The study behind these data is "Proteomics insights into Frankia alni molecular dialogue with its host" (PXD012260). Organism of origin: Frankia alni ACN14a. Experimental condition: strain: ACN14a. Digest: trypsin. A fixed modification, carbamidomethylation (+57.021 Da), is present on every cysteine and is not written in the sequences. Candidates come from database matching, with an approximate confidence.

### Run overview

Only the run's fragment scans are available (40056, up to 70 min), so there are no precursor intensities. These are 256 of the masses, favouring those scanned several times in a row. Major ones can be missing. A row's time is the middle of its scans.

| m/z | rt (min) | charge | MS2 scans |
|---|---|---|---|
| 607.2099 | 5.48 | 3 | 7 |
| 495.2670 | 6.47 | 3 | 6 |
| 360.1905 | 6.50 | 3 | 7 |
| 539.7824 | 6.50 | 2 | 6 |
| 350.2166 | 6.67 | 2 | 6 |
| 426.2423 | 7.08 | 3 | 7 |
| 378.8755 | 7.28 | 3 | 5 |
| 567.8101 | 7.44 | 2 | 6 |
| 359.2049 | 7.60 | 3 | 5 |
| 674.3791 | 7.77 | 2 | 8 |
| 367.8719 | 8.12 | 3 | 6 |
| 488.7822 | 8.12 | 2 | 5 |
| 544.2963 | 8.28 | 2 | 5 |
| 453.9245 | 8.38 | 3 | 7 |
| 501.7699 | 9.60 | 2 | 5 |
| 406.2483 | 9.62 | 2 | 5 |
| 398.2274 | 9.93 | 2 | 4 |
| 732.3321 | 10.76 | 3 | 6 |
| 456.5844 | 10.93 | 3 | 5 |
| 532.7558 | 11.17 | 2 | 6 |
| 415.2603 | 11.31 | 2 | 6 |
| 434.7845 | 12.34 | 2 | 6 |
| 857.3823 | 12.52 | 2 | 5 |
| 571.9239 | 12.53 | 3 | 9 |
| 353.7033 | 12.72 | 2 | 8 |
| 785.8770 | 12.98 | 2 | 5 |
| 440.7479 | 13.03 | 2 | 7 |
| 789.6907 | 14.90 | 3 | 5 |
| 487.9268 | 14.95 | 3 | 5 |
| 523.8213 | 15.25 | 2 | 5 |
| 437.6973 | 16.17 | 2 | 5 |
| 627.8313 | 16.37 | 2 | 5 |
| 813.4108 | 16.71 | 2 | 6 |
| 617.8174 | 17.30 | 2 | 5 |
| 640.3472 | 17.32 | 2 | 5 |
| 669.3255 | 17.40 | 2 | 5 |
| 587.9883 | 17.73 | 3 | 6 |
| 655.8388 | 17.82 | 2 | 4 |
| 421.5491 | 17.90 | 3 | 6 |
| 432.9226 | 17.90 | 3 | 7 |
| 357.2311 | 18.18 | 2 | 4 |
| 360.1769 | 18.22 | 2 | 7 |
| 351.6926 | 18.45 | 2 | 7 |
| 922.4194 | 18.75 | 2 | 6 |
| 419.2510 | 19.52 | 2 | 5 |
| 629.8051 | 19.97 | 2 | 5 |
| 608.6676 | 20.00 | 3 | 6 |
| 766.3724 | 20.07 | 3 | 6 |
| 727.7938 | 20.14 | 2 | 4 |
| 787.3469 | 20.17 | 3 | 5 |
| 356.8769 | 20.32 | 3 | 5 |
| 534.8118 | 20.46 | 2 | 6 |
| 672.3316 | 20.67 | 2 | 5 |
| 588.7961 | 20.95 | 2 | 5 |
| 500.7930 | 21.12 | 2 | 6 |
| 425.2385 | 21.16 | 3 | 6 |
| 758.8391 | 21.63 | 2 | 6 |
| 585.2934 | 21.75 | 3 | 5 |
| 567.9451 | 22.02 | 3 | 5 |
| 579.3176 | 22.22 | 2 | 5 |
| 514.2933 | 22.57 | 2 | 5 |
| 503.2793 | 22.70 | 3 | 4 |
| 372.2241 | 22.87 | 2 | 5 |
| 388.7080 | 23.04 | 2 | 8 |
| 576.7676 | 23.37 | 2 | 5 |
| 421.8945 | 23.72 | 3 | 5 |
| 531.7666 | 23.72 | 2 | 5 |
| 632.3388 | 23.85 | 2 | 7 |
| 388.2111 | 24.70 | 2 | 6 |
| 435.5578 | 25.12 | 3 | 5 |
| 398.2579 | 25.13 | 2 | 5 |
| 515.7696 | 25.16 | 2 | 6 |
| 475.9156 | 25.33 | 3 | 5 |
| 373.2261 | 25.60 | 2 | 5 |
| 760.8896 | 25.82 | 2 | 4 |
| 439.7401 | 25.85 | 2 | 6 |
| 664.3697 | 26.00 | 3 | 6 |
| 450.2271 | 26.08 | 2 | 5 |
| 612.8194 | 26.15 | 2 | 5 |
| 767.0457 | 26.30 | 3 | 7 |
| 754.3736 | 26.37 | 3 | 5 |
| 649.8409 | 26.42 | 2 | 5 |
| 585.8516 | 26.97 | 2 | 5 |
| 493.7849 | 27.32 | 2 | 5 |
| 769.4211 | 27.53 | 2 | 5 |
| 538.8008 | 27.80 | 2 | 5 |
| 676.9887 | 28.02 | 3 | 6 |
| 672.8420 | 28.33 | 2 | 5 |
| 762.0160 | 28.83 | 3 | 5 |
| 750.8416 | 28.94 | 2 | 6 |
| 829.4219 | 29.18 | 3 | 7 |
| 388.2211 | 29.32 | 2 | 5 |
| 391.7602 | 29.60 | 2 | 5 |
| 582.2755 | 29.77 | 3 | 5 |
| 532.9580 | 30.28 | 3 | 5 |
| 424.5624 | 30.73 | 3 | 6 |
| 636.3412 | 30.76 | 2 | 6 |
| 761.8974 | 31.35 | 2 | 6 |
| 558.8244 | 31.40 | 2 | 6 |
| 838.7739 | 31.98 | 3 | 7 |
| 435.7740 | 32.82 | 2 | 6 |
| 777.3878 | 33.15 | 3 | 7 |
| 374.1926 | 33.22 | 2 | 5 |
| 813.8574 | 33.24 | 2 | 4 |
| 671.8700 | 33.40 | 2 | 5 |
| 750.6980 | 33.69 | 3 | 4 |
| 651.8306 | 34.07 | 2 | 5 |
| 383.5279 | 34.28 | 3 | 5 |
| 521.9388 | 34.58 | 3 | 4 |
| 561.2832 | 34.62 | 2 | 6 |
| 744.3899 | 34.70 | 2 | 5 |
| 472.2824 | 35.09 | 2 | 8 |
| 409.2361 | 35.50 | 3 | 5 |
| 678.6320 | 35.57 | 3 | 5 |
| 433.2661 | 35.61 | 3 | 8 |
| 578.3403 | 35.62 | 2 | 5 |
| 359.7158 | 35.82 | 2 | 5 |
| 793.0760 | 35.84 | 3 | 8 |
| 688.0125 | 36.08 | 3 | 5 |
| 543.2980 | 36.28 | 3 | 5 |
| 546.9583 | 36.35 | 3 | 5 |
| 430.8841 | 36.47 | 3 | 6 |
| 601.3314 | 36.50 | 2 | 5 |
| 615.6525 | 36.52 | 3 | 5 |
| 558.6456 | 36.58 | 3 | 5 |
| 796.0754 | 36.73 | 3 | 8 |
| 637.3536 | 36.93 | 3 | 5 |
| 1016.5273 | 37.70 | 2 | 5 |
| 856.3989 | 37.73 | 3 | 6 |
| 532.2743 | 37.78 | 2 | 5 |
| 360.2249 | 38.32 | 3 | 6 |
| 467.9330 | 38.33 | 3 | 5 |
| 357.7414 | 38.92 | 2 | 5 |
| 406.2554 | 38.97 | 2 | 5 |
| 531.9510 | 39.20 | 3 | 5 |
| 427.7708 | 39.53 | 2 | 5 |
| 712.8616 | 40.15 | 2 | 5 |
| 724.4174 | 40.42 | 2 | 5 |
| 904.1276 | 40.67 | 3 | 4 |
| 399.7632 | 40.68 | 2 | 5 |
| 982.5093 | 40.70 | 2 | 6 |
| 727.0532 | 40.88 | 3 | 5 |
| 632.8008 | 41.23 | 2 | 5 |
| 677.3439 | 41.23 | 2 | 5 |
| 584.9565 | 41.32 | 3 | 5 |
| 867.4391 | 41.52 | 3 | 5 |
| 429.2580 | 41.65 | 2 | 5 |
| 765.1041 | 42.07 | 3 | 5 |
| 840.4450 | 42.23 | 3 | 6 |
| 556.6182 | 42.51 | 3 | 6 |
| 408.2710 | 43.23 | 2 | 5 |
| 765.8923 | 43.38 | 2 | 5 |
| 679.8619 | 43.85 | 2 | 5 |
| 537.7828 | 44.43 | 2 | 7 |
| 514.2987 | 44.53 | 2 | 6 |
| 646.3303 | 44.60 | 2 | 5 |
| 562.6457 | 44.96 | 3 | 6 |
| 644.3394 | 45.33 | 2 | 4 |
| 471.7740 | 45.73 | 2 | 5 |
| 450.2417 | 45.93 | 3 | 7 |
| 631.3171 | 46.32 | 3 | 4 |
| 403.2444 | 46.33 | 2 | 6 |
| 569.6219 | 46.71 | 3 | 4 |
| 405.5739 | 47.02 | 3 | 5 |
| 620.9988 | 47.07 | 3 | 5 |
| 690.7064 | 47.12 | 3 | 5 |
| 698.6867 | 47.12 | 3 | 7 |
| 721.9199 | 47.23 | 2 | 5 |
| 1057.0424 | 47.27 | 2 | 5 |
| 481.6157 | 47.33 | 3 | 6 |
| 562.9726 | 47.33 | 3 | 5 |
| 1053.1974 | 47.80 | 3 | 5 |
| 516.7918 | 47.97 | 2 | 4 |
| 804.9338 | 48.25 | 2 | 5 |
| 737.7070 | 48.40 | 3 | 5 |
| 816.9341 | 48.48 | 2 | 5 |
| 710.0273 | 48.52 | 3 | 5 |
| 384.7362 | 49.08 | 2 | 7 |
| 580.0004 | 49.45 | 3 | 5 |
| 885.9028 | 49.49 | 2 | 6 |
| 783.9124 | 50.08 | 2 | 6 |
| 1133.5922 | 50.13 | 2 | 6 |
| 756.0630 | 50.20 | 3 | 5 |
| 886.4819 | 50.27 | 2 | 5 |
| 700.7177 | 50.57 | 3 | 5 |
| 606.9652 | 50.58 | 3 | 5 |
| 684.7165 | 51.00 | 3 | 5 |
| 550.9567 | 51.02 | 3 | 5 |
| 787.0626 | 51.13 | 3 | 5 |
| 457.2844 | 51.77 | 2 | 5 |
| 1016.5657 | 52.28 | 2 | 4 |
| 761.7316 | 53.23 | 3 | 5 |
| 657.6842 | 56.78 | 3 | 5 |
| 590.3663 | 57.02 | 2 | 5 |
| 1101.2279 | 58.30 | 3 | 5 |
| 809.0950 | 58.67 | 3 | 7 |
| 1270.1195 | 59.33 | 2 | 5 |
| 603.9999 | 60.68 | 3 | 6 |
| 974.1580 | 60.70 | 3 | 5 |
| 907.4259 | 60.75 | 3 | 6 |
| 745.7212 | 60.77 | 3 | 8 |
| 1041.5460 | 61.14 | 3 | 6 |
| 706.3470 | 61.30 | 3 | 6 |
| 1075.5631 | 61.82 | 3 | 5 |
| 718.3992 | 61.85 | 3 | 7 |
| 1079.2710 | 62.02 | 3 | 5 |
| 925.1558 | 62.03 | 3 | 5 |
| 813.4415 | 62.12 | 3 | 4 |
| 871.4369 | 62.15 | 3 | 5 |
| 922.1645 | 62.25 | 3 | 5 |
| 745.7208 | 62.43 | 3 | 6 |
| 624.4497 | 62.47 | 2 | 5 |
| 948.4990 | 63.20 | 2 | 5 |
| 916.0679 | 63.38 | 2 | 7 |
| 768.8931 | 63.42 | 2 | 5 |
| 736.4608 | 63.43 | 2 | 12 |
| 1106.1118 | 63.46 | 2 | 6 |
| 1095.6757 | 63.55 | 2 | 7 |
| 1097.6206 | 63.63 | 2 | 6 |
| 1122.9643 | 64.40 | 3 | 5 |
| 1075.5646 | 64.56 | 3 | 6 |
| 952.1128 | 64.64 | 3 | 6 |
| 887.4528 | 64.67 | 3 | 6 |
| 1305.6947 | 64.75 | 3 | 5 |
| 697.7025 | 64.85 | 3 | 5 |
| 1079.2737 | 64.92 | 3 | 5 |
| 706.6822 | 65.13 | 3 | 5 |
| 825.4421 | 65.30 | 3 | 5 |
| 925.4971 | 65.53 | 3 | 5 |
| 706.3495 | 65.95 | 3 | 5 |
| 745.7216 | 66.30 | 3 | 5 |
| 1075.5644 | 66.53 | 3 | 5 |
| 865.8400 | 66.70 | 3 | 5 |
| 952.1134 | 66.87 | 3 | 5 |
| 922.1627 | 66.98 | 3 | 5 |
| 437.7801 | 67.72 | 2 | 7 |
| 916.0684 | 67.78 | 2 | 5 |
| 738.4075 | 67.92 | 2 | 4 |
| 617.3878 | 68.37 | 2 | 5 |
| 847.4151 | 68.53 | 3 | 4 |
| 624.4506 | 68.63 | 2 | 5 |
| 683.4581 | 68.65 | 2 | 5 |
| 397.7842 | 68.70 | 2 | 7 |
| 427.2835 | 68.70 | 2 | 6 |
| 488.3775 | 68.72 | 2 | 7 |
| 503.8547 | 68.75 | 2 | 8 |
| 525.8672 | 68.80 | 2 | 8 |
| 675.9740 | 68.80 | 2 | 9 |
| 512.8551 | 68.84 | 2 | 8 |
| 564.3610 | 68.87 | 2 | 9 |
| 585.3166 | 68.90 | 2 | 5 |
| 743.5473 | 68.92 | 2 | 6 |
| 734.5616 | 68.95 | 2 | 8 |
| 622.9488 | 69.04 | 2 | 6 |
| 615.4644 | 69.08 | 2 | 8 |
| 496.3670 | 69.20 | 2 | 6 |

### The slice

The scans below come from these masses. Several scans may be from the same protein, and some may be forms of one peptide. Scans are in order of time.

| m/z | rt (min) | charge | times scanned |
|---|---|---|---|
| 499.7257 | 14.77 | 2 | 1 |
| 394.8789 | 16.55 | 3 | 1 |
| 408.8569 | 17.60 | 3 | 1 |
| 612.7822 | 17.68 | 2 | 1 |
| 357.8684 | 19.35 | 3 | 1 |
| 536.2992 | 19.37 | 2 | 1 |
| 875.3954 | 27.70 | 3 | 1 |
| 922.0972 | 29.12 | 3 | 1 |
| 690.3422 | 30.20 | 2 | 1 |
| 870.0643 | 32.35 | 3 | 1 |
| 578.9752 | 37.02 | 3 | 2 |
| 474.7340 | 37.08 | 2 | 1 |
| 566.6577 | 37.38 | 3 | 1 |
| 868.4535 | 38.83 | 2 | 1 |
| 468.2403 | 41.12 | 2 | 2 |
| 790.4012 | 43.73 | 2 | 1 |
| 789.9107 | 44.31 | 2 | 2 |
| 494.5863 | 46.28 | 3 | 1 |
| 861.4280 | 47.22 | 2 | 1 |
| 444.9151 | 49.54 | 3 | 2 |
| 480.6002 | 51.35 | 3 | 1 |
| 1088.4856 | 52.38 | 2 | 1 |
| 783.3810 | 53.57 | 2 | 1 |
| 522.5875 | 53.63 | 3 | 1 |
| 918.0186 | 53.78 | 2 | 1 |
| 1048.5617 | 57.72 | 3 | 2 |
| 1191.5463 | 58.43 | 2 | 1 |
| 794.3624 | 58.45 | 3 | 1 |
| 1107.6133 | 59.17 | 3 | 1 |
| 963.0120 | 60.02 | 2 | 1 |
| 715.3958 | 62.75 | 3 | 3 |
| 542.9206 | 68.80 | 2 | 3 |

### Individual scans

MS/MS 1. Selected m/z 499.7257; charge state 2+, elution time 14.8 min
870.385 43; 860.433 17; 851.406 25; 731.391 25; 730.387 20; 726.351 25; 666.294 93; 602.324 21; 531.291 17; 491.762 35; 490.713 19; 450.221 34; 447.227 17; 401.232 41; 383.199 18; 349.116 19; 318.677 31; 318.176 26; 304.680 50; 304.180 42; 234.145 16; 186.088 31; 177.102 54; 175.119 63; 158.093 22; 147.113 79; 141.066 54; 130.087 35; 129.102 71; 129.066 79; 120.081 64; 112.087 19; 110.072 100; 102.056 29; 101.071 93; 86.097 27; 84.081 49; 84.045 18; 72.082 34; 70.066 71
Labelled peaks: y1 +K = 147.11; y4 +TSD = 450.22; y6 +SE = 666.29; y8 +GF = 870.39; b2 +GA = 129.07; b3 +G = 186.09; y1-H2O = 129.10; y1-NH3 = 130.09; a2 = 101.07; a3 = 158.09; immonium E-H2O = 84.05; immonium K-NH3 = 84.08; immonium E = 102.06; immonium F = 120.08
Assignment: GAGFSETSDK 99%

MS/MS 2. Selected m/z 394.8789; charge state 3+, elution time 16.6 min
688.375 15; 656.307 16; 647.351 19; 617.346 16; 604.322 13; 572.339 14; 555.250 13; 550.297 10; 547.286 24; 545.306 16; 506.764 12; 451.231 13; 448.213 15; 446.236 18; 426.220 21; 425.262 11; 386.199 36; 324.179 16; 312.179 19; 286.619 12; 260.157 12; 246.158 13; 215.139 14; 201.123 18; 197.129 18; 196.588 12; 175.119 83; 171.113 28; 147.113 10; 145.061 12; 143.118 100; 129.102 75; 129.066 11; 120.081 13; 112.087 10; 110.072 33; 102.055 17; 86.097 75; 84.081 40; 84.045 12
Labelled peaks: y1 +R = 175.12; y2 +H = 312.18; y3 +N = 426.22; y5 +TE = 656.31; y8²⁺ +KDL = 506.76; b2 +GL = 171.11; a2 = 143.12; internal LT-H2O = 197.13; internal LT = 215.14; immonium E-H2O = 84.05; immonium K-NH3 = 84.08; immonium L/I = 86.10; immonium E = 102.06; immonium H = 110.07; immonium R-NH3 = 112.09
Assignment: GLKDLTENHR 99%

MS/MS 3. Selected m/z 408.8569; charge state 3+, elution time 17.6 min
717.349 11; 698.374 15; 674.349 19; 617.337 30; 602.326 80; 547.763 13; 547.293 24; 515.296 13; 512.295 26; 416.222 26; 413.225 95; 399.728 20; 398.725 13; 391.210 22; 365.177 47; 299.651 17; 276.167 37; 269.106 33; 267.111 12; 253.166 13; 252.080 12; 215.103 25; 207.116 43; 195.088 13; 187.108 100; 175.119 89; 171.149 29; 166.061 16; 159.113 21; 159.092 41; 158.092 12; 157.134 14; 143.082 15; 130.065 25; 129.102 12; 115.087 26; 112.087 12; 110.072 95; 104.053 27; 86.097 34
Labelled peaks: y1 +R = 175.12; y2 +T = 276.17; y3 +H = 413.23; y3²⁺ = 207.12; y4 +V = 512.30; y5 +W = 698.37; y8³⁺ +HEE = 365.18; b2 +MH = 269.11; y1-NH3 = 158.09; internal HE = 267.11; immonium M = 104.05; immonium H = 110.07; immonium R-NH3 = 112.09; immonium W = 159.09
Assignment: MHEEWVHTR 99%

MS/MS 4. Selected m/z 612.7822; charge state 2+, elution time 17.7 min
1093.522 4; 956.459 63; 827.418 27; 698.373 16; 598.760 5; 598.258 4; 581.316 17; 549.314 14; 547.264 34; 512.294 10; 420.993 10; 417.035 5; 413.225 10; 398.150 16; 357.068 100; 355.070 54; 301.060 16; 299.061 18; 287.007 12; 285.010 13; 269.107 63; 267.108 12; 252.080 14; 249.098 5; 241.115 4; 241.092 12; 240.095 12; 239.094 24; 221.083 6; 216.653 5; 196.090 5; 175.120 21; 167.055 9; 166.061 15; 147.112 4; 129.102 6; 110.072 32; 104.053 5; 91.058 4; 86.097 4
Same neutral mass as scan 3, in a different charge state and at about the same time. Recurring here: scan 3's b2, y1, y3, y4 and y5.
Labelled peaks: y1 +R = 175.12; y3 +HT = 413.23; y4 +V = 512.29; y5 +W = 698.37; y6 +E = 827.42; y7 +E = 956.46; y8 +H = 1093.52; y8²⁺ = 547.26; b2 +MH = 269.11; b3 +E = 398.15; a2 = 241.12; internal HE-H2O = 249.10; internal HE = 267.11; immonium M = 104.05; immonium H = 110.07
Assignment: MHEEWVHTR 99%

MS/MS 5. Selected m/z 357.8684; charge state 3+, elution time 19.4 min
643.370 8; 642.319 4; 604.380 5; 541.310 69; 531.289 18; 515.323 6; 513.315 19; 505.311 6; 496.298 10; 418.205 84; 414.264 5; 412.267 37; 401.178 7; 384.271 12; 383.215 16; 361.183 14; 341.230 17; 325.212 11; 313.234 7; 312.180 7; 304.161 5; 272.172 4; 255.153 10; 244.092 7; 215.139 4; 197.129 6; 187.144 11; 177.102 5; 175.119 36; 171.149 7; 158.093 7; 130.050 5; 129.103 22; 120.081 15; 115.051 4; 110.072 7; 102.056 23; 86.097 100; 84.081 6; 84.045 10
Labelled peaks: y1 +R = 175.12; y2 +E = 304.16; y3 +G = 361.18; y4 +G = 418.21; y5 +L = 531.29; b3 +RAI = 341.23; b4 +A = 412.27; b5 +E = 541.31; y1-NH3 = 158.09; y4-NH3 = 401.18; y6-H2O = 642.32; a3 = 313.23; a4 = 384.27; a5 = 513.32; internal GG = 115.05; internal GGE = 244.09; immonium E-H2O = 84.05; immonium L/I = 86.10; immonium E = 102.06
Assignment: RAIAELGGER 99%

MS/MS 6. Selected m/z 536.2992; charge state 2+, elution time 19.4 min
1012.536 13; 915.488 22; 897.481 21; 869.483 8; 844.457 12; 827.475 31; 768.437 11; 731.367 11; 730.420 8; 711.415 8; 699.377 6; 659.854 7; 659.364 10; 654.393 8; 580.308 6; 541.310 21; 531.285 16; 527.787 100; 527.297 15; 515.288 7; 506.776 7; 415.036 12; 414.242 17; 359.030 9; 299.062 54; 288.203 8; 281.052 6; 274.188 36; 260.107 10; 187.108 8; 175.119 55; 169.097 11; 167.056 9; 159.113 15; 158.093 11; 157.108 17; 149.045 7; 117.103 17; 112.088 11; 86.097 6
The same neutral mass as scan 5, in a different charge state and at about the same time. Shared peaks include scan 5's b5, y1 and y5.
Labelled peaks: y1 +R = 175.12; y5 = 531.29; y7 +AE = 731.37; y8 +I = 844.46; y9 +A = 915.49; b5 = 541.31; b6 +L = 654.39; b7 +G = 711.42; b8 +G = 768.44; b9 +E = 897.48; y1-H2O = 157.11; y1-NH3 = 158.09; a9 = 869.48; prec-H2O²⁺ = 527.30; prec-NH3²⁺ = 527.79; immonium L/I = 86.10; immonium R-NH3 = 112.09
Assignment: RAIAELGGER 99%

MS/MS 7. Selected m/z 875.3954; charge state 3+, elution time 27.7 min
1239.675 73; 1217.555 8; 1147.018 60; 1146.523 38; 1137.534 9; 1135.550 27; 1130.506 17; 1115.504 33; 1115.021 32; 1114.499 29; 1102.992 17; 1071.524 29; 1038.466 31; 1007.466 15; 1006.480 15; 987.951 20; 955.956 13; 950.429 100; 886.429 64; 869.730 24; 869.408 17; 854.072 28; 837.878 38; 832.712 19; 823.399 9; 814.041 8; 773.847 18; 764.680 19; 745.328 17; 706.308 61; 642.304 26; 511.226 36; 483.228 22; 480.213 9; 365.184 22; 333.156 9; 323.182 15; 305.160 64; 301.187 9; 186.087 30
Labelled peaks: y3 +M(ox)AK = 365.18; y4 +D = 480.21; y6 +PE = 706.31; y8 +PF = 950.43; y10 +GK = 1135.55; y17²⁺ = 987.95; y18²⁺ +T = 1038.47; y19²⁺ +E = 1102.99; y20²⁺ +S = 1146.52; y22³⁺ +GF = 832.71; b3 +GAG = 186.09; b4 +F = 333.16; b14²⁺ = 745.33; b15²⁺ +G = 773.85; b16²⁺ +K = 837.88; b21²⁺ = 1130.51; y3-CH4SO = 301.19; y8-CH4SO = 886.43; y17-CH4SO²⁺ = 955.96; y18-CH4SO²⁺ = 1006.48; a4 = 305.16; prec-H2O³⁺ = 869.41; prec-NH3³⁺ = 869.73; internal HGK = 323.18; y20²⁺ M+1 = 1147.02
Assignment: GAGFSETSDKEGWHGKPFPEDM(ox)AK 90%

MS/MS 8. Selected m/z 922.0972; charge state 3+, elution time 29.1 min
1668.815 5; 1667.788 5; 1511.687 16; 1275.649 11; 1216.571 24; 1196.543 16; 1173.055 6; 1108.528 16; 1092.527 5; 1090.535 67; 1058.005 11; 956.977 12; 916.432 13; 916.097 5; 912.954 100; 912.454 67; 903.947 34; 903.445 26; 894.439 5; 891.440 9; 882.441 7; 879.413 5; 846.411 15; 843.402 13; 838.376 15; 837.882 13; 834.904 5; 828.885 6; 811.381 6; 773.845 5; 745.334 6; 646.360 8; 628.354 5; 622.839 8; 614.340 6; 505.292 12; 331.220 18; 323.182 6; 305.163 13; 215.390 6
Compared with scan 7, this peptide measures about 140.11 Da heavier. The peaks in common include that scan's b14²⁺ and b16²⁺. Shifted by that mass, divided by the ion's charge: that scan's y3 to 505.29 (y4 here), y6 to 846.41 (y7 here), y8 to 1090.54 (y9 here), y10 to 1275.65 (y11 here), y17²⁺ to 1058.01 (y18²⁺ here).
Labelled peaks: y4 = 505.29; y7 +PED = 846.41; y9 +PF = 1090.54; y11 +GK = 1275.65; y16²⁺ = 956.98; y18²⁺ +SD = 1058.01; y19²⁺ +T = 1108.53; y20²⁺ +E = 1173.06; y21²⁺ +S = 1216.57; y23³⁺ +GF = 879.41; b14²⁺ = 745.33; b16²⁺ +GK = 837.88; b16-H2O²⁺ = 828.89; prec-H2O³⁺ = 916.10; prec-NH3³⁺ = 916.43; internal HGK = 323.18
Assignment: GAGFSETSDKEGWHGKPFPEDMAKR 90%

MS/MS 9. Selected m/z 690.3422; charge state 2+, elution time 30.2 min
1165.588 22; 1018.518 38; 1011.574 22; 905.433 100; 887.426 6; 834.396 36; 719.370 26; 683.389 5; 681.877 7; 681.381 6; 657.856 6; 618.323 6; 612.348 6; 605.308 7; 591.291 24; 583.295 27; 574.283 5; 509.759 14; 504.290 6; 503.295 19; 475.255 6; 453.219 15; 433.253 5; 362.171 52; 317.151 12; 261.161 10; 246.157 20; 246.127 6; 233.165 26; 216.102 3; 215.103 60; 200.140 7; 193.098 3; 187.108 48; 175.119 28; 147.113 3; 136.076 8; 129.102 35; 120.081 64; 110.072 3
Labelled peaks: y1 +R = 175.12; y2 +A = 246.16; y4 +KE = 503.30; y5 +D = 618.32; y6 +T = 719.37; y7 +D = 834.40; y8 +A = 905.43; y8²⁺ = 453.22; y9 +I = 1018.52; y9²⁺ = 509.76; y10 +F = 1165.59; y10²⁺ = 583.30; b2 +DV = 215.10; b3 +F = 362.17; b4 +I = 475.26; y8-H2O = 887.43; a2 = 187.11; internal FI-CO = 233.17; internal FI = 261.16; immonium F = 120.08
Assignment: DVFIADTDKEAR 99%

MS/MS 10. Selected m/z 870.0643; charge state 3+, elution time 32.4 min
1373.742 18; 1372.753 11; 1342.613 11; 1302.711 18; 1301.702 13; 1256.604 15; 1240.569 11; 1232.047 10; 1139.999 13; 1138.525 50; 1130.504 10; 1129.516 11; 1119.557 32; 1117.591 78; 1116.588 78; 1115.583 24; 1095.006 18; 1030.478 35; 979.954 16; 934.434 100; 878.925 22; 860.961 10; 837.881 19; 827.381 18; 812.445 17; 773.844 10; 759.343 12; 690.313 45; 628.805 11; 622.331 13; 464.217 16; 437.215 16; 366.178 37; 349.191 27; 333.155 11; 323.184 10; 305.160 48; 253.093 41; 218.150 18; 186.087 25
Against scan 7, the neutral mass is about 15.99 Da lighter. Recurring here: that scan's b3, b4, b15²⁺, b16²⁺ and b21²⁺. Shifted by that mass: that scan's y3 to 349.19, y4 to 464.22, y6 to 690.31, y8 to 934.43, y10 to 1119.56.
Labelled peaks: y2 +AK = 218.15; y3 +M = 349.19; y4 +D = 464.22; y6 +PE = 690.31; y8 +PF = 934.43; y10 +GK = 1119.56; y11 +H = 1256.60; y11²⁺ = 628.81; y15²⁺ = 878.93; y17²⁺ +SD = 979.95; y18²⁺ +T = 1030.48; y19²⁺ +E = 1095.01; y20²⁺ +S = 1138.53; y22²⁺ +GF = 1240.57; y22³⁺ = 827.38; b3 +GAG = 186.09; b4 +F = 333.16; b15²⁺ = 773.84; b16²⁺ +K = 837.88; b21²⁺ = 1130.50; y20-H2O²⁺ = 1129.52; y22-NH3²⁺ = 1232.05; a4 = 305.16; internal HGK = 323.18
Assignment: GAGFSETSDKEGWHGKPFPEDMAK 99%

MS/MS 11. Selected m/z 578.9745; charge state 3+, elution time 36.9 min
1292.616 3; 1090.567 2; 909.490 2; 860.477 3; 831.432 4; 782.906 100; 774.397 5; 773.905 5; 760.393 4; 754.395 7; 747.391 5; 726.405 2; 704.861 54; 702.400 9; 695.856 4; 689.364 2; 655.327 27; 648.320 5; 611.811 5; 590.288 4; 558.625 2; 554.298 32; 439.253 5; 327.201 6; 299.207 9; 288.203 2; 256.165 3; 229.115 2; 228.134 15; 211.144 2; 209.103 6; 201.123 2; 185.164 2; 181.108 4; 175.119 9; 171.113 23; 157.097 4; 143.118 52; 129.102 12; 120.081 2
Labelled peaks: y1 +R = 175.12; y7²⁺ = 439.25; y9²⁺ +TE = 554.30; y10²⁺ +D = 611.81; y11²⁺ +S = 655.33; y12²⁺ +V = 704.86; y13²⁺ +V = 754.40; y14²⁺ +G = 782.91; b2 +AV = 171.11; b3 +G = 228.13; b4 +V = 327.20; y5-NH3 = 648.32; y6-NH3 = 747.39; y7-NH3 = 860.48; y9-NH3 = 1090.57; y11-NH3 = 1292.62; y12-H2O²⁺ = 695.86; y14-H2O²⁺ = 773.91; y14-NH3²⁺ = 774.40; a2 = 143.12; a4 = 299.21; internal VG-CO = 129.10; internal VG = 157.10; internal VGV = 256.17
Assignment: AVGVVSDTELVNGYRR 99%

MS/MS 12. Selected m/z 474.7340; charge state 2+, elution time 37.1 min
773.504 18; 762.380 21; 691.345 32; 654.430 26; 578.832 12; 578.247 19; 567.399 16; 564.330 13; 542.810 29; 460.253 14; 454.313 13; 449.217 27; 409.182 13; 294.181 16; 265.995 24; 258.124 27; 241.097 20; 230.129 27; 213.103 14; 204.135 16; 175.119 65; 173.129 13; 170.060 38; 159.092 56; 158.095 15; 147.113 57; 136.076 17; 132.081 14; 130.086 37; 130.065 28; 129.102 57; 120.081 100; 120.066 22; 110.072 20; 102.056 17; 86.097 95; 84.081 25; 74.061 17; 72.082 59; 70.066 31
Labelled peaks: y1 +K = 147.11; y2 +G = 204.14; y5 +GGM = 449.22; y7 +IE = 691.35; y8 +A = 762.38; b2 +WA = 258.12; y1-H2O = 129.10; y1-NH3 = 130.09; a2 = 230.13; immonium K-NH3 = 84.08; immonium L/I = 86.10; immonium E = 102.06; immonium W = 159.09
Assignment: WAIEGGMGK 99%

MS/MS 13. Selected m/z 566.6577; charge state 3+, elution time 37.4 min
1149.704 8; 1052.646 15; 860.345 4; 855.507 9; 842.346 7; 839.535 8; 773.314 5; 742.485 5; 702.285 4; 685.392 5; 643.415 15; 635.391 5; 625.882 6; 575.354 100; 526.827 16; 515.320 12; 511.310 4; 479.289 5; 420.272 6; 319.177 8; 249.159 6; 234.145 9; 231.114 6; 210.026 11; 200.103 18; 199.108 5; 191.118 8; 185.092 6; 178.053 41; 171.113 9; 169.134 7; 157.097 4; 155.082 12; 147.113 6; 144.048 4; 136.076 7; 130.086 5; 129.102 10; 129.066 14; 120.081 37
Labelled peaks: y1 +K = 147.11; y2 +S = 234.15; y5 +PAL = 515.32; y6 +K = 643.42; y10 = 1052.65; y10²⁺ = 526.83; y11 +P = 1149.70; y11²⁺ = 575.35; y12²⁺ +T = 625.88; b2 +AG = 129.07; b3 +A = 200.10; y1-H2O = 129.10; y1-NH3 = 130.09; y5-H2O²⁺ = 249.16; internal TP-CO = 171.11; internal TP = 199.11; internal PPAQLK = 635.39; immonium F = 120.08
Assignment: AGAFTTPPAQLKPALSK 99%

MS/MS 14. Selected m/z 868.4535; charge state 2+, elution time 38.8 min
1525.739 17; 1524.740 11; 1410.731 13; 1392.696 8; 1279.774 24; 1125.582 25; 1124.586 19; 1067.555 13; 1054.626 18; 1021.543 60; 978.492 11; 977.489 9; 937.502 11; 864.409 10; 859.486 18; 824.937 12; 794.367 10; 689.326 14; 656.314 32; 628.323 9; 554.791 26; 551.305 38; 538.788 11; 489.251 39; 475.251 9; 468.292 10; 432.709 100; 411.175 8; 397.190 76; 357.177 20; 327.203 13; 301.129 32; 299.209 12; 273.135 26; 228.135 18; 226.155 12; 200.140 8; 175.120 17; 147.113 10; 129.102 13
Against scan 11, this peptide measures about 0.99 Da heavier. The peaks in common include that scan's b3, b4 and y1. Shifted by that mass, divided by the ion's charge: that scan's y9²⁺ to 554.79.
Labelled peaks: y1 +R = 175.12; y4 +GYR = 551.31; y9²⁺ = 554.79; b3 +AVG = 228.14; b4 +V = 327.20; a3 = 200.14; a4 = 299.21
Assignment: AVGVVSDTELVN(deam)GYRR 90%

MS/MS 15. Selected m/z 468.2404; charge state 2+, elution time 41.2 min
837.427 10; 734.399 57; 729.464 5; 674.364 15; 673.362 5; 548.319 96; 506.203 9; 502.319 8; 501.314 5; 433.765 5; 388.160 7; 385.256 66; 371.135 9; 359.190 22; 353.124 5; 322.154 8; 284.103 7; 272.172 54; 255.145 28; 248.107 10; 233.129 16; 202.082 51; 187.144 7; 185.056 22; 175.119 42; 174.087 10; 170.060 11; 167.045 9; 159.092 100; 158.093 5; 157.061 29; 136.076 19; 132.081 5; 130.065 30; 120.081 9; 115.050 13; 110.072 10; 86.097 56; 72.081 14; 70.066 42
Labelled peaks: y1 +R = 175.12; y2 +P = 272.17; y3 +L = 385.26; y4 +Y = 548.32; y5 +W = 734.40; b2 +SN = 202.08; b3 +W = 388.16; y1-NH3 = 158.09; y2-NH3 = 255.15; y5-NH3²⁺ = 359.19; b2-NH3 = 185.06; b3-NH3 = 371.14; a2 = 174.09; immonium P = 70.07; immonium L/I = 86.10; immonium Y = 136.08; immonium W = 159.09
Assignment: SNWYLPR 99%

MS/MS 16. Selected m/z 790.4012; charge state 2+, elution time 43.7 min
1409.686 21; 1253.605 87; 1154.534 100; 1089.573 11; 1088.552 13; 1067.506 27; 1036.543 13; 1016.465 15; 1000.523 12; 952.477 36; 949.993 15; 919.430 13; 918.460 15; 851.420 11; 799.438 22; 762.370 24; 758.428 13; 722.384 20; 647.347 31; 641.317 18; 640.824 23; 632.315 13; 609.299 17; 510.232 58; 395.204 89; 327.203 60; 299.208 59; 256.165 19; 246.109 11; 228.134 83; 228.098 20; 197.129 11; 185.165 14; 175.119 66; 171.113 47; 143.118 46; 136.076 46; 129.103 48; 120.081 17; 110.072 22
Relative to scan 14, this peptide measures about 156.10 Da lighter. Recurring here: scan 14's b3, b4 and y1. Moved by the same mass: that scan's y4 to 395.20 (y3 here).
Labelled peaks: y1 +R = 175.12; y3 +GY = 395.20; y4 +N(deam) = 510.23; y5 +V = 609.30; y6 +L = 722.38; y7 +E = 851.42; y8 +T = 952.48; y9 +D = 1067.51; y10 +S = 1154.53; y11 +V = 1253.61; y13 +GV = 1409.69; b2 +AV = 171.11; b3 +G = 228.13; b4 +V = 327.20; a2 = 143.12; a4 = 299.21; internal VGV = 256.17; immonium Y = 136.08
Assignment: AVGVVSDTELVN(deam)GYR 99%

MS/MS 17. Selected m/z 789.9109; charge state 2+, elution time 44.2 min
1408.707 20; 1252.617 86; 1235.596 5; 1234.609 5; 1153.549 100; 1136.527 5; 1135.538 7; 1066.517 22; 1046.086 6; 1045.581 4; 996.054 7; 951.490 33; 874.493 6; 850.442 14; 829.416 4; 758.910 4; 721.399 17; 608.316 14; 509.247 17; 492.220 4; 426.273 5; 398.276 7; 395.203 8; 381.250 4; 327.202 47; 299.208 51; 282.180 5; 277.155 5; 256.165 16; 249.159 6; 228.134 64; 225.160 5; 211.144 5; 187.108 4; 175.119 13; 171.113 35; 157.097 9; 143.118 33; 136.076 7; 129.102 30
Against scan 16, the neutral mass is about 0.98 Da lighter. Shared peaks include scan 16's b2, b3, b4, y1 and y3. Shifted by that mass: that scan's y4 to 509.25, y5 to 608.32, y6 to 721.40, y7 to 850.44, y8 to 951.49.
Labelled peaks: y1 +R = 175.12; y3 +GY = 395.20; y4 +N = 509.25; y5 +V = 608.32; y6 +L = 721.40; y7 +E = 850.44; y8 +T = 951.49; y9 +D = 1066.52; y10 +S = 1153.55; y11 +V = 1252.62; y13 +GV = 1408.71; b2 +AV = 171.11; b3 +G = 228.13; b4 +V = 327.20; b5 +V = 426.27; y4-NH3 = 492.22; y10-H2O = 1135.54; y10-NH3 = 1136.53; y11-H2O = 1234.61; y11-NH3 = 1235.60; a2 = 143.12; a4 = 299.21; a5 = 398.28; internal VG-CO = 129.10; internal VG = 157.10; internal VS = 187.11; internal VGV = 256.17; immonium Y = 136.08
Assignment: AVGVVSDTELVNGYR 99%

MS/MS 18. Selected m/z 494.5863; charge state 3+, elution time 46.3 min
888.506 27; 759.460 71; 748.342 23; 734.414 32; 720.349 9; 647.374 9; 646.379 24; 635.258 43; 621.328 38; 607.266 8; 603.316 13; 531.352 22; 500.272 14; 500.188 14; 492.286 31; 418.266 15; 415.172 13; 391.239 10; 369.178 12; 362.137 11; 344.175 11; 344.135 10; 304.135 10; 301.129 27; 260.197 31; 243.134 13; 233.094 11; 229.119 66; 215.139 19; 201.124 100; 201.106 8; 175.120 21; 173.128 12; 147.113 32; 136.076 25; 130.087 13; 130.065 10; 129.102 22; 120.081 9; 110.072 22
Labelled peaks: y1 +K = 147.11; y2 +I = 260.20; y3 +M = 391.24; y4 +T = 492.29; y5 +E = 621.33; y6 +L = 734.41; b2 +YH = 301.13; b3 +N = 415.17; b5 +YG = 635.26; b6 +I = 748.34; y1-H2O = 129.10; y1-NH3 = 130.09; y5-H2O = 603.32; a5 = 607.27; a6 = 720.35; internal ETM = 362.14; immonium H = 110.07; immonium Y = 136.08
Assignment: YHNYGILETMIK 99%

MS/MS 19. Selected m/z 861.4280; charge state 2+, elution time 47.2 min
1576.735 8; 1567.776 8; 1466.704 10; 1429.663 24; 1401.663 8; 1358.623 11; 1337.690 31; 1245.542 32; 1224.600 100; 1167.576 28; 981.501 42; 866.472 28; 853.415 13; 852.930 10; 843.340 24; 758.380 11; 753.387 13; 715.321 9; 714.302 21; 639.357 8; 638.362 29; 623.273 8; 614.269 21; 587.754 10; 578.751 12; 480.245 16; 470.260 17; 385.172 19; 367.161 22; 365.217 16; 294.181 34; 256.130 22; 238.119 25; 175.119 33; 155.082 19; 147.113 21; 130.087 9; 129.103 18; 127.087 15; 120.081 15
Labelled peaks: y1 +R = 175.12; y5 = 638.36; y6 +D = 753.39; y7 +L = 866.47; y8 +D = 981.50; y9 +W = 1167.58; y10 +G = 1224.60; y11 +L = 1337.69; y13 +TE = 1567.78; b2 +GP = 155.08; b3 +T = 256.13; b4 +E = 385.17; b3-H2O = 238.12; b4-H2O = 367.16; b5-H2O = 480.25; a2 = 127.09
Assignment: GPTELGWDLDTYAKR 99%
Another precursor seems to contribute: REPSEDEPFSALAFK (2+, m/z 861.92): y1 = 147.11; y2 = 294.18; y3 = 365.22; b6 = 714.30; b11 = 1245.54; b12 = 1358.62; b13 = 1429.66; b14 = 1576.74

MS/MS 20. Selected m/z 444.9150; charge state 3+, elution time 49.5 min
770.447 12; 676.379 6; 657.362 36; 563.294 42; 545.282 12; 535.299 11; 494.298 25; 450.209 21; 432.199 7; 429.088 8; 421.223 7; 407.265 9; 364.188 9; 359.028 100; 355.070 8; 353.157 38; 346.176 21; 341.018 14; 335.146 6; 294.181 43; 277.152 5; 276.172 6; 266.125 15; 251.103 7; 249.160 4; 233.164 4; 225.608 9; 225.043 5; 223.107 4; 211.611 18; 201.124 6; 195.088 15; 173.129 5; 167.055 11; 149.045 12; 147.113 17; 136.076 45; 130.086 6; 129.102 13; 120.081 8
Labelled peaks: y1 +K = 147.11; y2 +F = 294.18; y3 +I = 407.27; y4 +S = 494.30; y5 +Y = 657.36; y6 +I = 770.45; b2 +GH = 195.09; b3 +A = 266.13; b4 +S = 353.16; b5 +P = 450.21; b5²⁺ = 225.61; b6 +L = 563.29; b7 +I = 676.38; y1-H2O = 129.10; y1-NH3 = 130.09; y2-H2O = 276.17; y2-NH3 = 277.15; b4-H2O = 335.15; b5-H2O = 432.20; b6-H2O = 545.28; a6 = 535.30; internal SI-CO = 173.13; internal SI = 201.12; internal YS-CO = 223.11; internal YS = 251.10; internal IYS-H2O = 346.18; internal IYS = 364.19; immonium F = 120.08; immonium Y = 136.08
Assignment: GHASPLIYSIFK 99%

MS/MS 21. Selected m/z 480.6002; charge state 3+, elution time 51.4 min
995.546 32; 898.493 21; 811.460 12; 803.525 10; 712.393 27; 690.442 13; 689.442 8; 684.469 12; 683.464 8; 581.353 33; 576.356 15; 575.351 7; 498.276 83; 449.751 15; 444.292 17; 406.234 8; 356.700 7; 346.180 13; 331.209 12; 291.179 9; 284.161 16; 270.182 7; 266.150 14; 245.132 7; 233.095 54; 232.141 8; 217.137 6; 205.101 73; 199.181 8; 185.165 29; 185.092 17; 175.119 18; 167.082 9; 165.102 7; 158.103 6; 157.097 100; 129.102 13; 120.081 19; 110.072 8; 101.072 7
Labelled peaks: y1 +R = 175.12; y2 +G = 232.14; y3 +V = 331.21; y4 +I = 444.29; y5 +H = 581.35; y5²⁺ = 291.18; y6 +M = 712.39; y6²⁺ = 356.70; y7 +V = 811.46; y7²⁺ = 406.23; y8 +S = 898.49; y8²⁺ = 449.75; y9 +P = 995.55; y9²⁺ = 498.28; b2 +TM = 233.10; b3 +L = 346.18; a2 = 205.10; internal VG-CO = 129.10; internal VG = 157.10; internal PS-H2O = 167.08; internal PS = 185.09; internal ML-CO = 217.14; internal ML = 245.13; internal VPS-H2O = 266.15; internal IVG = 270.18; internal VPS = 284.16; immonium H = 110.07; internal VG M+1 = 158.10
Assignment: TMLVPSVMHIVGR 99%

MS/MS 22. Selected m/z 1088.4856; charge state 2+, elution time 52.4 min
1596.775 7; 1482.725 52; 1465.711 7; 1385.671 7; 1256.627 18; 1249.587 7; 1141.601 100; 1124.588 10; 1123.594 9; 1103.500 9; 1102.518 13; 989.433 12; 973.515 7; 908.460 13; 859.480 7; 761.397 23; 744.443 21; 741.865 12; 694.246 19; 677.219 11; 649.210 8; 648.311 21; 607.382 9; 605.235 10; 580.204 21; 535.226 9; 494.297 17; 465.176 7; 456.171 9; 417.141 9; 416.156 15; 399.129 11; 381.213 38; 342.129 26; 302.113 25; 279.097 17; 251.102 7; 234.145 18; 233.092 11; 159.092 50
Labelled peaks: y2 +SK = 234.15; y3 +F = 381.21; y4 +I = 494.30; y5 +L = 607.38; y6 +H = 744.44; y8 +ND = 973.52; y10 +PA = 1141.60; y11 +D = 1256.63; y12 +E = 1385.67; y13 +P = 1482.73; y13²⁺ = 741.87; y14 +N = 1596.78; b2 +YD = 279.10; b3 +W = 465.18; b4 +D = 580.20; b5 +N = 694.25; y10-H2O = 1123.59; b5-NH3 = 677.22; a2 = 251.10; internal DW = 302.11; internal PED = 342.13; internal WDN = 416.16; internal DWD = 417.14; internal DNPE = 456.17; internal PANDH = 535.23; internal PANDHL = 648.31; immonium W = 159.09; y10-H2O M+1 = 1124.59
Assignment: YDWDNPEDPANDHLIFSK 99%

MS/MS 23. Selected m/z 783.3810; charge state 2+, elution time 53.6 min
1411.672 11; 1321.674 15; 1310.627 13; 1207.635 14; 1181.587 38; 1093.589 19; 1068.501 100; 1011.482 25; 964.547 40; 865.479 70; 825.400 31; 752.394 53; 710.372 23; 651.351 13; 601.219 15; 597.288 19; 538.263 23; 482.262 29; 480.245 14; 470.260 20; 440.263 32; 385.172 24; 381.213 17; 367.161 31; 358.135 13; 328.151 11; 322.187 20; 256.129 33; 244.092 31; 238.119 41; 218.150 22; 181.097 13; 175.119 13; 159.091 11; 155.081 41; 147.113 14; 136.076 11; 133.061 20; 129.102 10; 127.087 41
Against scan 19, this peptide measures about 156.09 Da lighter. The peaks in common include scan 19's b2, b3 and b4. Moved by the same mass: that scan's y5 to 482.26 (y4 here), y6 to 597.29 (y5 here), y7 to 710.37 (y6 here), y8 to 825.40 (y7 here), y9 to 1011.48 (y8 here).
Labelled peaks: y1 +K = 147.11; y2 +A = 218.15; y3 +Y = 381.21; y4 +T = 482.26; y5 +D = 597.29; y6 +L = 710.37; y7 +D = 825.40; y8 +W = 1011.48; y9 +G = 1068.50; y10 +L = 1181.59; y11 +E = 1310.63; y12 +T = 1411.67; b2 +GP = 155.08; b3 +T = 256.13; b4 +E = 385.17; y1-H2O = 129.10; b3-H2O = 238.12; b4-H2O = 367.16; b5-H2O = 480.25; a2 = 127.09; internal PTE = 328.15; immonium Y = 136.08; immonium W = 159.09
Assignment: GPTELGWDLDTYAK 99%

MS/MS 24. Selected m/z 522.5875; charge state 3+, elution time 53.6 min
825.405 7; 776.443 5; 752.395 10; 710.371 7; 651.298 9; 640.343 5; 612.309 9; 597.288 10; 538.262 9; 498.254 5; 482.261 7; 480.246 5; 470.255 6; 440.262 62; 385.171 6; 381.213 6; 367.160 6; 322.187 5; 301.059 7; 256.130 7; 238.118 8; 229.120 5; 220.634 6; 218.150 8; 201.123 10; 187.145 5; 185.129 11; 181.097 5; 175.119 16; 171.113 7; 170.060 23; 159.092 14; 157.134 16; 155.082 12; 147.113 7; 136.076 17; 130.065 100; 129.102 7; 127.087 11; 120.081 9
The same neutral mass as scan 23, at another charge and at about the same time. Shared peaks include that scan's b4, y1, y2, y3, y4, y5, y6 and y7.
Labelled peaks: y1 +K = 147.11; y2 +A = 218.15; y3 +Y = 381.21; y4 +T = 482.26; y5 +D = 597.29; y6 +L = 710.37; y7 +D = 825.41; b2 +GP = 155.08; b3 +T = 256.13; b4 +E = 385.17; b5 +L = 498.25; y1-H2O = 129.10; y2-NH3 = 201.12; b3-H2O = 238.12; b4-H2O = 367.16; b5-H2O = 480.25; a2 = 127.09; immonium Y = 136.08; immonium W = 159.09
Assignment: GPTELGWDLDTYAK 99%

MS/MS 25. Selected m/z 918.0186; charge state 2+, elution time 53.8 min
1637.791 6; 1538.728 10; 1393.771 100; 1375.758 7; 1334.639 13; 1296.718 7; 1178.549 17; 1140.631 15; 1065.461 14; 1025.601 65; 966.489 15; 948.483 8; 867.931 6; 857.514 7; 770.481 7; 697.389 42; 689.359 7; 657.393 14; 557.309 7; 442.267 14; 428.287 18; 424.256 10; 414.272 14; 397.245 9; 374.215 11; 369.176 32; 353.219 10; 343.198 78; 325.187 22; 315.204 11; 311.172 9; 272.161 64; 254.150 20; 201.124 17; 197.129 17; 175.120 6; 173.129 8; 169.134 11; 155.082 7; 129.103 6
Labelled peaks: y4 = 428.29; y7 +GTA = 657.39; y8 +L = 770.48; y9 +S = 857.51; y11 +PA = 1025.60; y12 +D = 1140.63; y14 +GV = 1296.72; y15 +P = 1393.77; y15²⁺ = 697.39; b2 +SL = 201.12; b3 +A = 272.16; b4 +A = 343.20; b5 +V = 442.27; y1-H2O = 129.10; y15-H2O = 1375.76; b3-H2O = 254.15; b4-H2O = 325.19; b5-H2O = 424.26; a2 = 173.13; a4 = 315.20; a5 = 414.27; internal PG = 155.08; internal PGVD = 369.18
Assignment: SLAAVPGVDPASLGTAPLAK 99%
Another precursor seems to contribute: VPVGFGVLTCDTVDQAR (2+, m/z 917.46): y1 = 175.12; b2 = 197.13; b4 = 353.22; y3 = 374.22; b6 = 557.31; y6 = 689.36; y9 = 1065.46; y10 = 1178.55; y12 = 1334.64; y14 = 1538.73; y15 = 1637.79

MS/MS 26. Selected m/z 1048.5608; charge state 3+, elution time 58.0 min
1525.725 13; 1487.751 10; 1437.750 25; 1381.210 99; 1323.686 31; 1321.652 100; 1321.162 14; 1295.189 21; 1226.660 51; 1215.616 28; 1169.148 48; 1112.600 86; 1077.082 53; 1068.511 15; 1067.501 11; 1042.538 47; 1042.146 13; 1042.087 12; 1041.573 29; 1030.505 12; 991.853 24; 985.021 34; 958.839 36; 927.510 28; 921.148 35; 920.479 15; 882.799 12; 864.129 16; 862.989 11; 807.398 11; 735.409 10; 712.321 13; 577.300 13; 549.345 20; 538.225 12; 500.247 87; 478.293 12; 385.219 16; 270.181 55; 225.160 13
Labelled peaks: y10²⁺ = 549.35; y14²⁺ = 735.41; y17²⁺ +ALA = 862.99; y18²⁺ +E = 927.51; y19²⁺ +D = 985.02; y20²⁺ +I = 1041.57; y21²⁺ +A = 1077.08; y22²⁺ +A = 1112.60; y23²⁺ +I = 1169.15; y24²⁺ +D = 1226.66; y25²⁺ +H = 1295.19; y26²⁺ +G = 1323.69; y27²⁺ +D = 1381.21; y28²⁺ +I = 1437.75; y28³⁺ = 958.84; y29³⁺ +V = 991.85; b3 +AVV = 270.18; b8 = 807.40; b9 +I = 920.48
Assignment: AVVIDGHDIAAIDEALAGAEDATRPTVILAR 90%

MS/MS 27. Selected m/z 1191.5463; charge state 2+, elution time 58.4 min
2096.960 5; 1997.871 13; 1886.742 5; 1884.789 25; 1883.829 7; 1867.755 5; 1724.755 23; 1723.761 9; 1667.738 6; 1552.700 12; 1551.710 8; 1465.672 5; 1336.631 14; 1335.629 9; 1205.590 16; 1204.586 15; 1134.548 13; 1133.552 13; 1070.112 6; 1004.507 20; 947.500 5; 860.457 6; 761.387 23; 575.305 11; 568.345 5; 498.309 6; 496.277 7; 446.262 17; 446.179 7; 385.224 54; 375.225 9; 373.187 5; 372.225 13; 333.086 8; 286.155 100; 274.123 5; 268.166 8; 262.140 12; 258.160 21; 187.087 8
Labelled peaks: y2 +DK = 262.14; y3 +L = 375.23; y4 +A = 446.26; y5 +E = 575.31; y6 +W = 761.39; y7 +V = 860.46; y9 +GS = 1004.51; y10 +E = 1133.55; y11 +A = 1204.59; y12 +M = 1335.63; y14 +SE = 1551.71; y16 +GD = 1723.76; b2 +VW = 286.16; b3 +V = 385.22; b4 +I = 498.31; a2 = 258.16; internal IC = 274.12; internal CGD = 333.09; internal SVW = 373.19; y10 M+1 = 1134.55; y11 M+1 = 1205.59; y12 M+1 = 1336.63; y14 M+1 = 1552.70; y16 M+1 = 1724.76
Assignment: VWVICGDSEMAEGSVWEALDK isolated at M+1 99%

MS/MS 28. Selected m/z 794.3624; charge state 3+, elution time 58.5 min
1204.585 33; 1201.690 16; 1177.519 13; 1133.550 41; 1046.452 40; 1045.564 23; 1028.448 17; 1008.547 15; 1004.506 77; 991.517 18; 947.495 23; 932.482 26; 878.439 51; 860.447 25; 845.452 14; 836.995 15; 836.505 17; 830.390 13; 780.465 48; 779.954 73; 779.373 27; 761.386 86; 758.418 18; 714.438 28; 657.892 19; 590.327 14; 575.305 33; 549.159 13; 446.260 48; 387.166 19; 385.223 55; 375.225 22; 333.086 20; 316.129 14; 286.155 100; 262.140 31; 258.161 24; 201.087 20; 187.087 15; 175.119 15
Labelled peaks: y2 +DK = 262.14; y3 +L = 375.23; y4 +A = 446.26; y5 +E = 575.31; y6 +W = 761.39; y7 +V = 860.45; y9 +GS = 1004.51; y10 +E = 1133.55; y11 +A = 1204.59; b2 +VW = 286.16; b3 +V = 385.22; b7 = 830.39; b9-H2O = 1028.45; a2 = 258.16; internal AE = 201.09; internal WE = 316.13; internal CGD = 333.09; internal WEA = 387.17
Assignment: VWVICGDSEMAEGSVWEALDK 99%

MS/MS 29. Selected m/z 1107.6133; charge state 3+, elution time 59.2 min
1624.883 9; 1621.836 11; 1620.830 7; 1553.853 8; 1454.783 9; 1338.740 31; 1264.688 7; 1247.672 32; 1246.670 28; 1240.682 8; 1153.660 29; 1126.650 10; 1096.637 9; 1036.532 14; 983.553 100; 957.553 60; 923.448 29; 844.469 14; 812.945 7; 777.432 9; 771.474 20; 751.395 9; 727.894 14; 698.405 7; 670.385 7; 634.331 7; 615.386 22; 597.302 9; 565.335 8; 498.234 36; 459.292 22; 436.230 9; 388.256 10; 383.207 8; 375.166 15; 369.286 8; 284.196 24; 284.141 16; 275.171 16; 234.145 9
Labelled peaks: y3 +AGK = 275.17; y4 +L = 388.26; y5 +A = 459.29; y7 +GV = 615.39; y9 +GV = 771.47; y11 +PD = 983.55; y12 +L = 1096.64; y13 +G = 1153.66; y15 +GQ = 1338.74; b4 = 436.23; b6 +PT = 634.33; b8 +PI = 844.47; b9 +L = 957.55; b11 +PW = 1240.68; b12²⁺ +V = 670.39; b13 +D = 1454.78; b13²⁺ = 727.89; b14 +V = 1553.85; b14²⁺ = 777.43; b15 +A = 1624.88; b15²⁺ = 812.95; y14-NH3 = 1264.69; internal PW = 284.14; internal VAL = 284.20; internal PWV = 383.21; internal PWVD = 498.23; internal PWVDV = 597.30
Assignment: LQGHPTPILPWVDVATGSLGQGLPDGVGVALAGK 90%

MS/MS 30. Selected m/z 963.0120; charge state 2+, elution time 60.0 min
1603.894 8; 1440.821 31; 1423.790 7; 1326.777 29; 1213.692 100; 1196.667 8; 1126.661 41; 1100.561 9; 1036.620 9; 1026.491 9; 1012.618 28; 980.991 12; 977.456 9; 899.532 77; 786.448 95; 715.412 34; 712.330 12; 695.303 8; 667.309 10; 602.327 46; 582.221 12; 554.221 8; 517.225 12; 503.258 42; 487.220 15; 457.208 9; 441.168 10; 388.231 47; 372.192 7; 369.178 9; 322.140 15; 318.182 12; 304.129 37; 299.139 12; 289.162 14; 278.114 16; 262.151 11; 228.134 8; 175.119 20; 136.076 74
Labelled peaks: y1 +R = 175.12; y2 +N = 289.16; y3 +V = 388.23; y4 +D = 503.26; y5 +V = 602.33; y6 +I = 715.41; y7 +A = 786.45; y8 +I = 899.53; y9 +L = 1012.62; y10 +N = 1126.66; y11 +S = 1213.69; y12 +L = 1326.78; y13 +N = 1440.82; y14 +Y = 1603.89; b3 +ASY = 322.14; b6 +YNL = 712.33; b9 +SNL = 1026.49; y11-NH3 = 1196.67; y13-NH3 = 1423.79; b3-H2O = 304.13; b5-NH3 = 582.22; b6-NH3 = 695.30; internal NL = 228.13; internal YN = 278.11; immonium Y = 136.08
Assignment: ASYYNLSNLIAIVDVNR 99%

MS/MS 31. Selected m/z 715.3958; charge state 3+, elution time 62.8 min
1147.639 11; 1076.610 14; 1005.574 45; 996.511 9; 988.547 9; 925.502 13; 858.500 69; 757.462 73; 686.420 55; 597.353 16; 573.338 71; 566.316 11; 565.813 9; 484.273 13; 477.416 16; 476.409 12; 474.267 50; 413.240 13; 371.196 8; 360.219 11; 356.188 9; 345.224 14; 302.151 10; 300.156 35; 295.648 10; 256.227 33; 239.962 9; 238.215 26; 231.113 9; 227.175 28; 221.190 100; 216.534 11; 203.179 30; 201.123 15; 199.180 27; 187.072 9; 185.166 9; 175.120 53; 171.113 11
Labelled peaks: nothing assigned
Assignment: unidentified
Seems to contain ions of: ILADLAVNDAAAFTALVEVAR (3+, m/z 715.07): y1 = 175.12; b2 = 227.18; y3 = 345.22; b4 = 413.24; y4 = 474.27; y5 = 573.34; y6 = 686.42; y7 = 757.46; y8 = 858.50; b9 = 925.50; y9 = 1005.57; y10 = 1076.61

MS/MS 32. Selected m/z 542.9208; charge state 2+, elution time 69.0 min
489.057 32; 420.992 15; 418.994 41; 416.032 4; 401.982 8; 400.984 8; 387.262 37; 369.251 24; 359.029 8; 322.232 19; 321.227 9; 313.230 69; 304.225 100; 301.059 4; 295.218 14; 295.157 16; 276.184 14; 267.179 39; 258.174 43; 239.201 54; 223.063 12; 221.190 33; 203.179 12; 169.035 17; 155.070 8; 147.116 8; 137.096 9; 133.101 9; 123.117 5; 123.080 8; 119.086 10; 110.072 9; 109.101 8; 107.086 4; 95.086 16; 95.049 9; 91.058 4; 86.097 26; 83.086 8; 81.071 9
Labelled peaks: nothing assigned
Assignment: unassigned

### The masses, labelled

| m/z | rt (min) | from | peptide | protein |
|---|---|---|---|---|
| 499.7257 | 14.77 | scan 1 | GAGFSETSDK | tktB |
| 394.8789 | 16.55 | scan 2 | GLKDLTENHR | Monooxygenase (Q0RMT2) |
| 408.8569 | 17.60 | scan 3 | MHEEWVHTR | Integral membrane export protein (Q0RTK0) |
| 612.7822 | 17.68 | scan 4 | MHEEWVHTR | Integral membrane export protein (Q0RTK0) |
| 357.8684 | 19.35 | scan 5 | RAIAELGGER | tktB |
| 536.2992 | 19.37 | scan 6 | RAIAELGGER | tktB |
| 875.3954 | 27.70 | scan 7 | GAGFSETSDKEGWHGKPFPEDM(ox)AK | tktB |
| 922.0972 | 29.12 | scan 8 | GAGFSETSDKEGWHGKPFPEDMAKR | tktB |
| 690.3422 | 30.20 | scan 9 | DVFIADTDKEAR | Monooxygenase (Q0RMT2) |
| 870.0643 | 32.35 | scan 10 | GAGFSETSDKEGWHGKPFPEDMAK | tktB |
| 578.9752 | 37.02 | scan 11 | AVGVVSDTELVNGYRR | tktB |
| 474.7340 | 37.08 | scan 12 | WAIEGGMGK | Monooxygenase (Q0RMT2) |
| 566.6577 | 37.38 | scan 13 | AGAFTTPPAQLKPALSK | Integral membrane export protein (Q0RTK0) |
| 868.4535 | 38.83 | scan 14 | AVGVVSDTELVN(deam)GYRR | tktB |
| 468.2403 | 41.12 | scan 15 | SNWYLPR | Integral membrane export protein (Q0RTK0) |
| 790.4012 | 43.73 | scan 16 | AVGVVSDTELVN(deam)GYR | tktB |
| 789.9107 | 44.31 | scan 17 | AVGVVSDTELVNGYR | tktB |
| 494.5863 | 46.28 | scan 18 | YHNYGILETMIK | Monooxygenase (Q0RMT2) |
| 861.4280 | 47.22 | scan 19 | GPTELGWDLDTYAKR | tktB |
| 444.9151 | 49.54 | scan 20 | GHASPLIYSIFK | tktB |
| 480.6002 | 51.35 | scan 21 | TMLVPSVMHIVGR | Integral membrane export protein (Q0RTK0) |
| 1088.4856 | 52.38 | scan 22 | YDWDNPEDPANDHLIFSK | tktB |
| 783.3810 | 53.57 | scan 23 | GPTELGWDLDTYAK | tktB |
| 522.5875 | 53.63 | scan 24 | GPTELGWDLDTYAK | tktB |
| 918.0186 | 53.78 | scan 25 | SLAAVPGVDPASLGTAPLAK | Integral membrane export protein (Q0RTK0) |
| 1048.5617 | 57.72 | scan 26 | AVVIDGHDIAAIDEALAGAEDATRPTVILAR | tktB |
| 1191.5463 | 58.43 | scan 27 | VWVICGDSEMAEGSVWEALDK isolated at M+1 | tktB |
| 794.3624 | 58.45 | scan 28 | VWVICGDSEMAEGSVWEALDK | tktB |
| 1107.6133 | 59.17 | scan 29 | LQGHPTPILPWVDVATGSLGQGLPDGVGVALAGK | tktB |
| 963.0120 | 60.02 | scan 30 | ASYYNLSNLIAIVDVNR | tktB |
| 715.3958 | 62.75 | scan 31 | unlabelled | - |
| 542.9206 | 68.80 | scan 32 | unlabelled | - |

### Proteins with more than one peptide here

- Scans 1, 5, 6, 7, 8, 10, 11, 14, 16, 17, 19, 20, 22, 23, 24, 26, 27, 28, 29 and 30: 14 peptides of Transketolase (TK) (tktB, Q0RP63). These scans cover residues 17-62, 67-100, 109-146, 151-165, 173-203 and 207-240 of its 580 residues.
- Scans 2, 9, 12 and 18: 4 peptides of Monooxygenase (FRAAL2518, Q0RMT2). These scans cover residues 118-127, 237-248, 250-258 and 268-279 of its 356 residues.
- Scans 3, 4, 13, 15, 21 and 25: 5 peptides of Integral membrane export protein (FRAAL0423, Q0RTK0). These scans cover residues 77-93, 455-474, 626-634 and 693-712 of its 756 residues.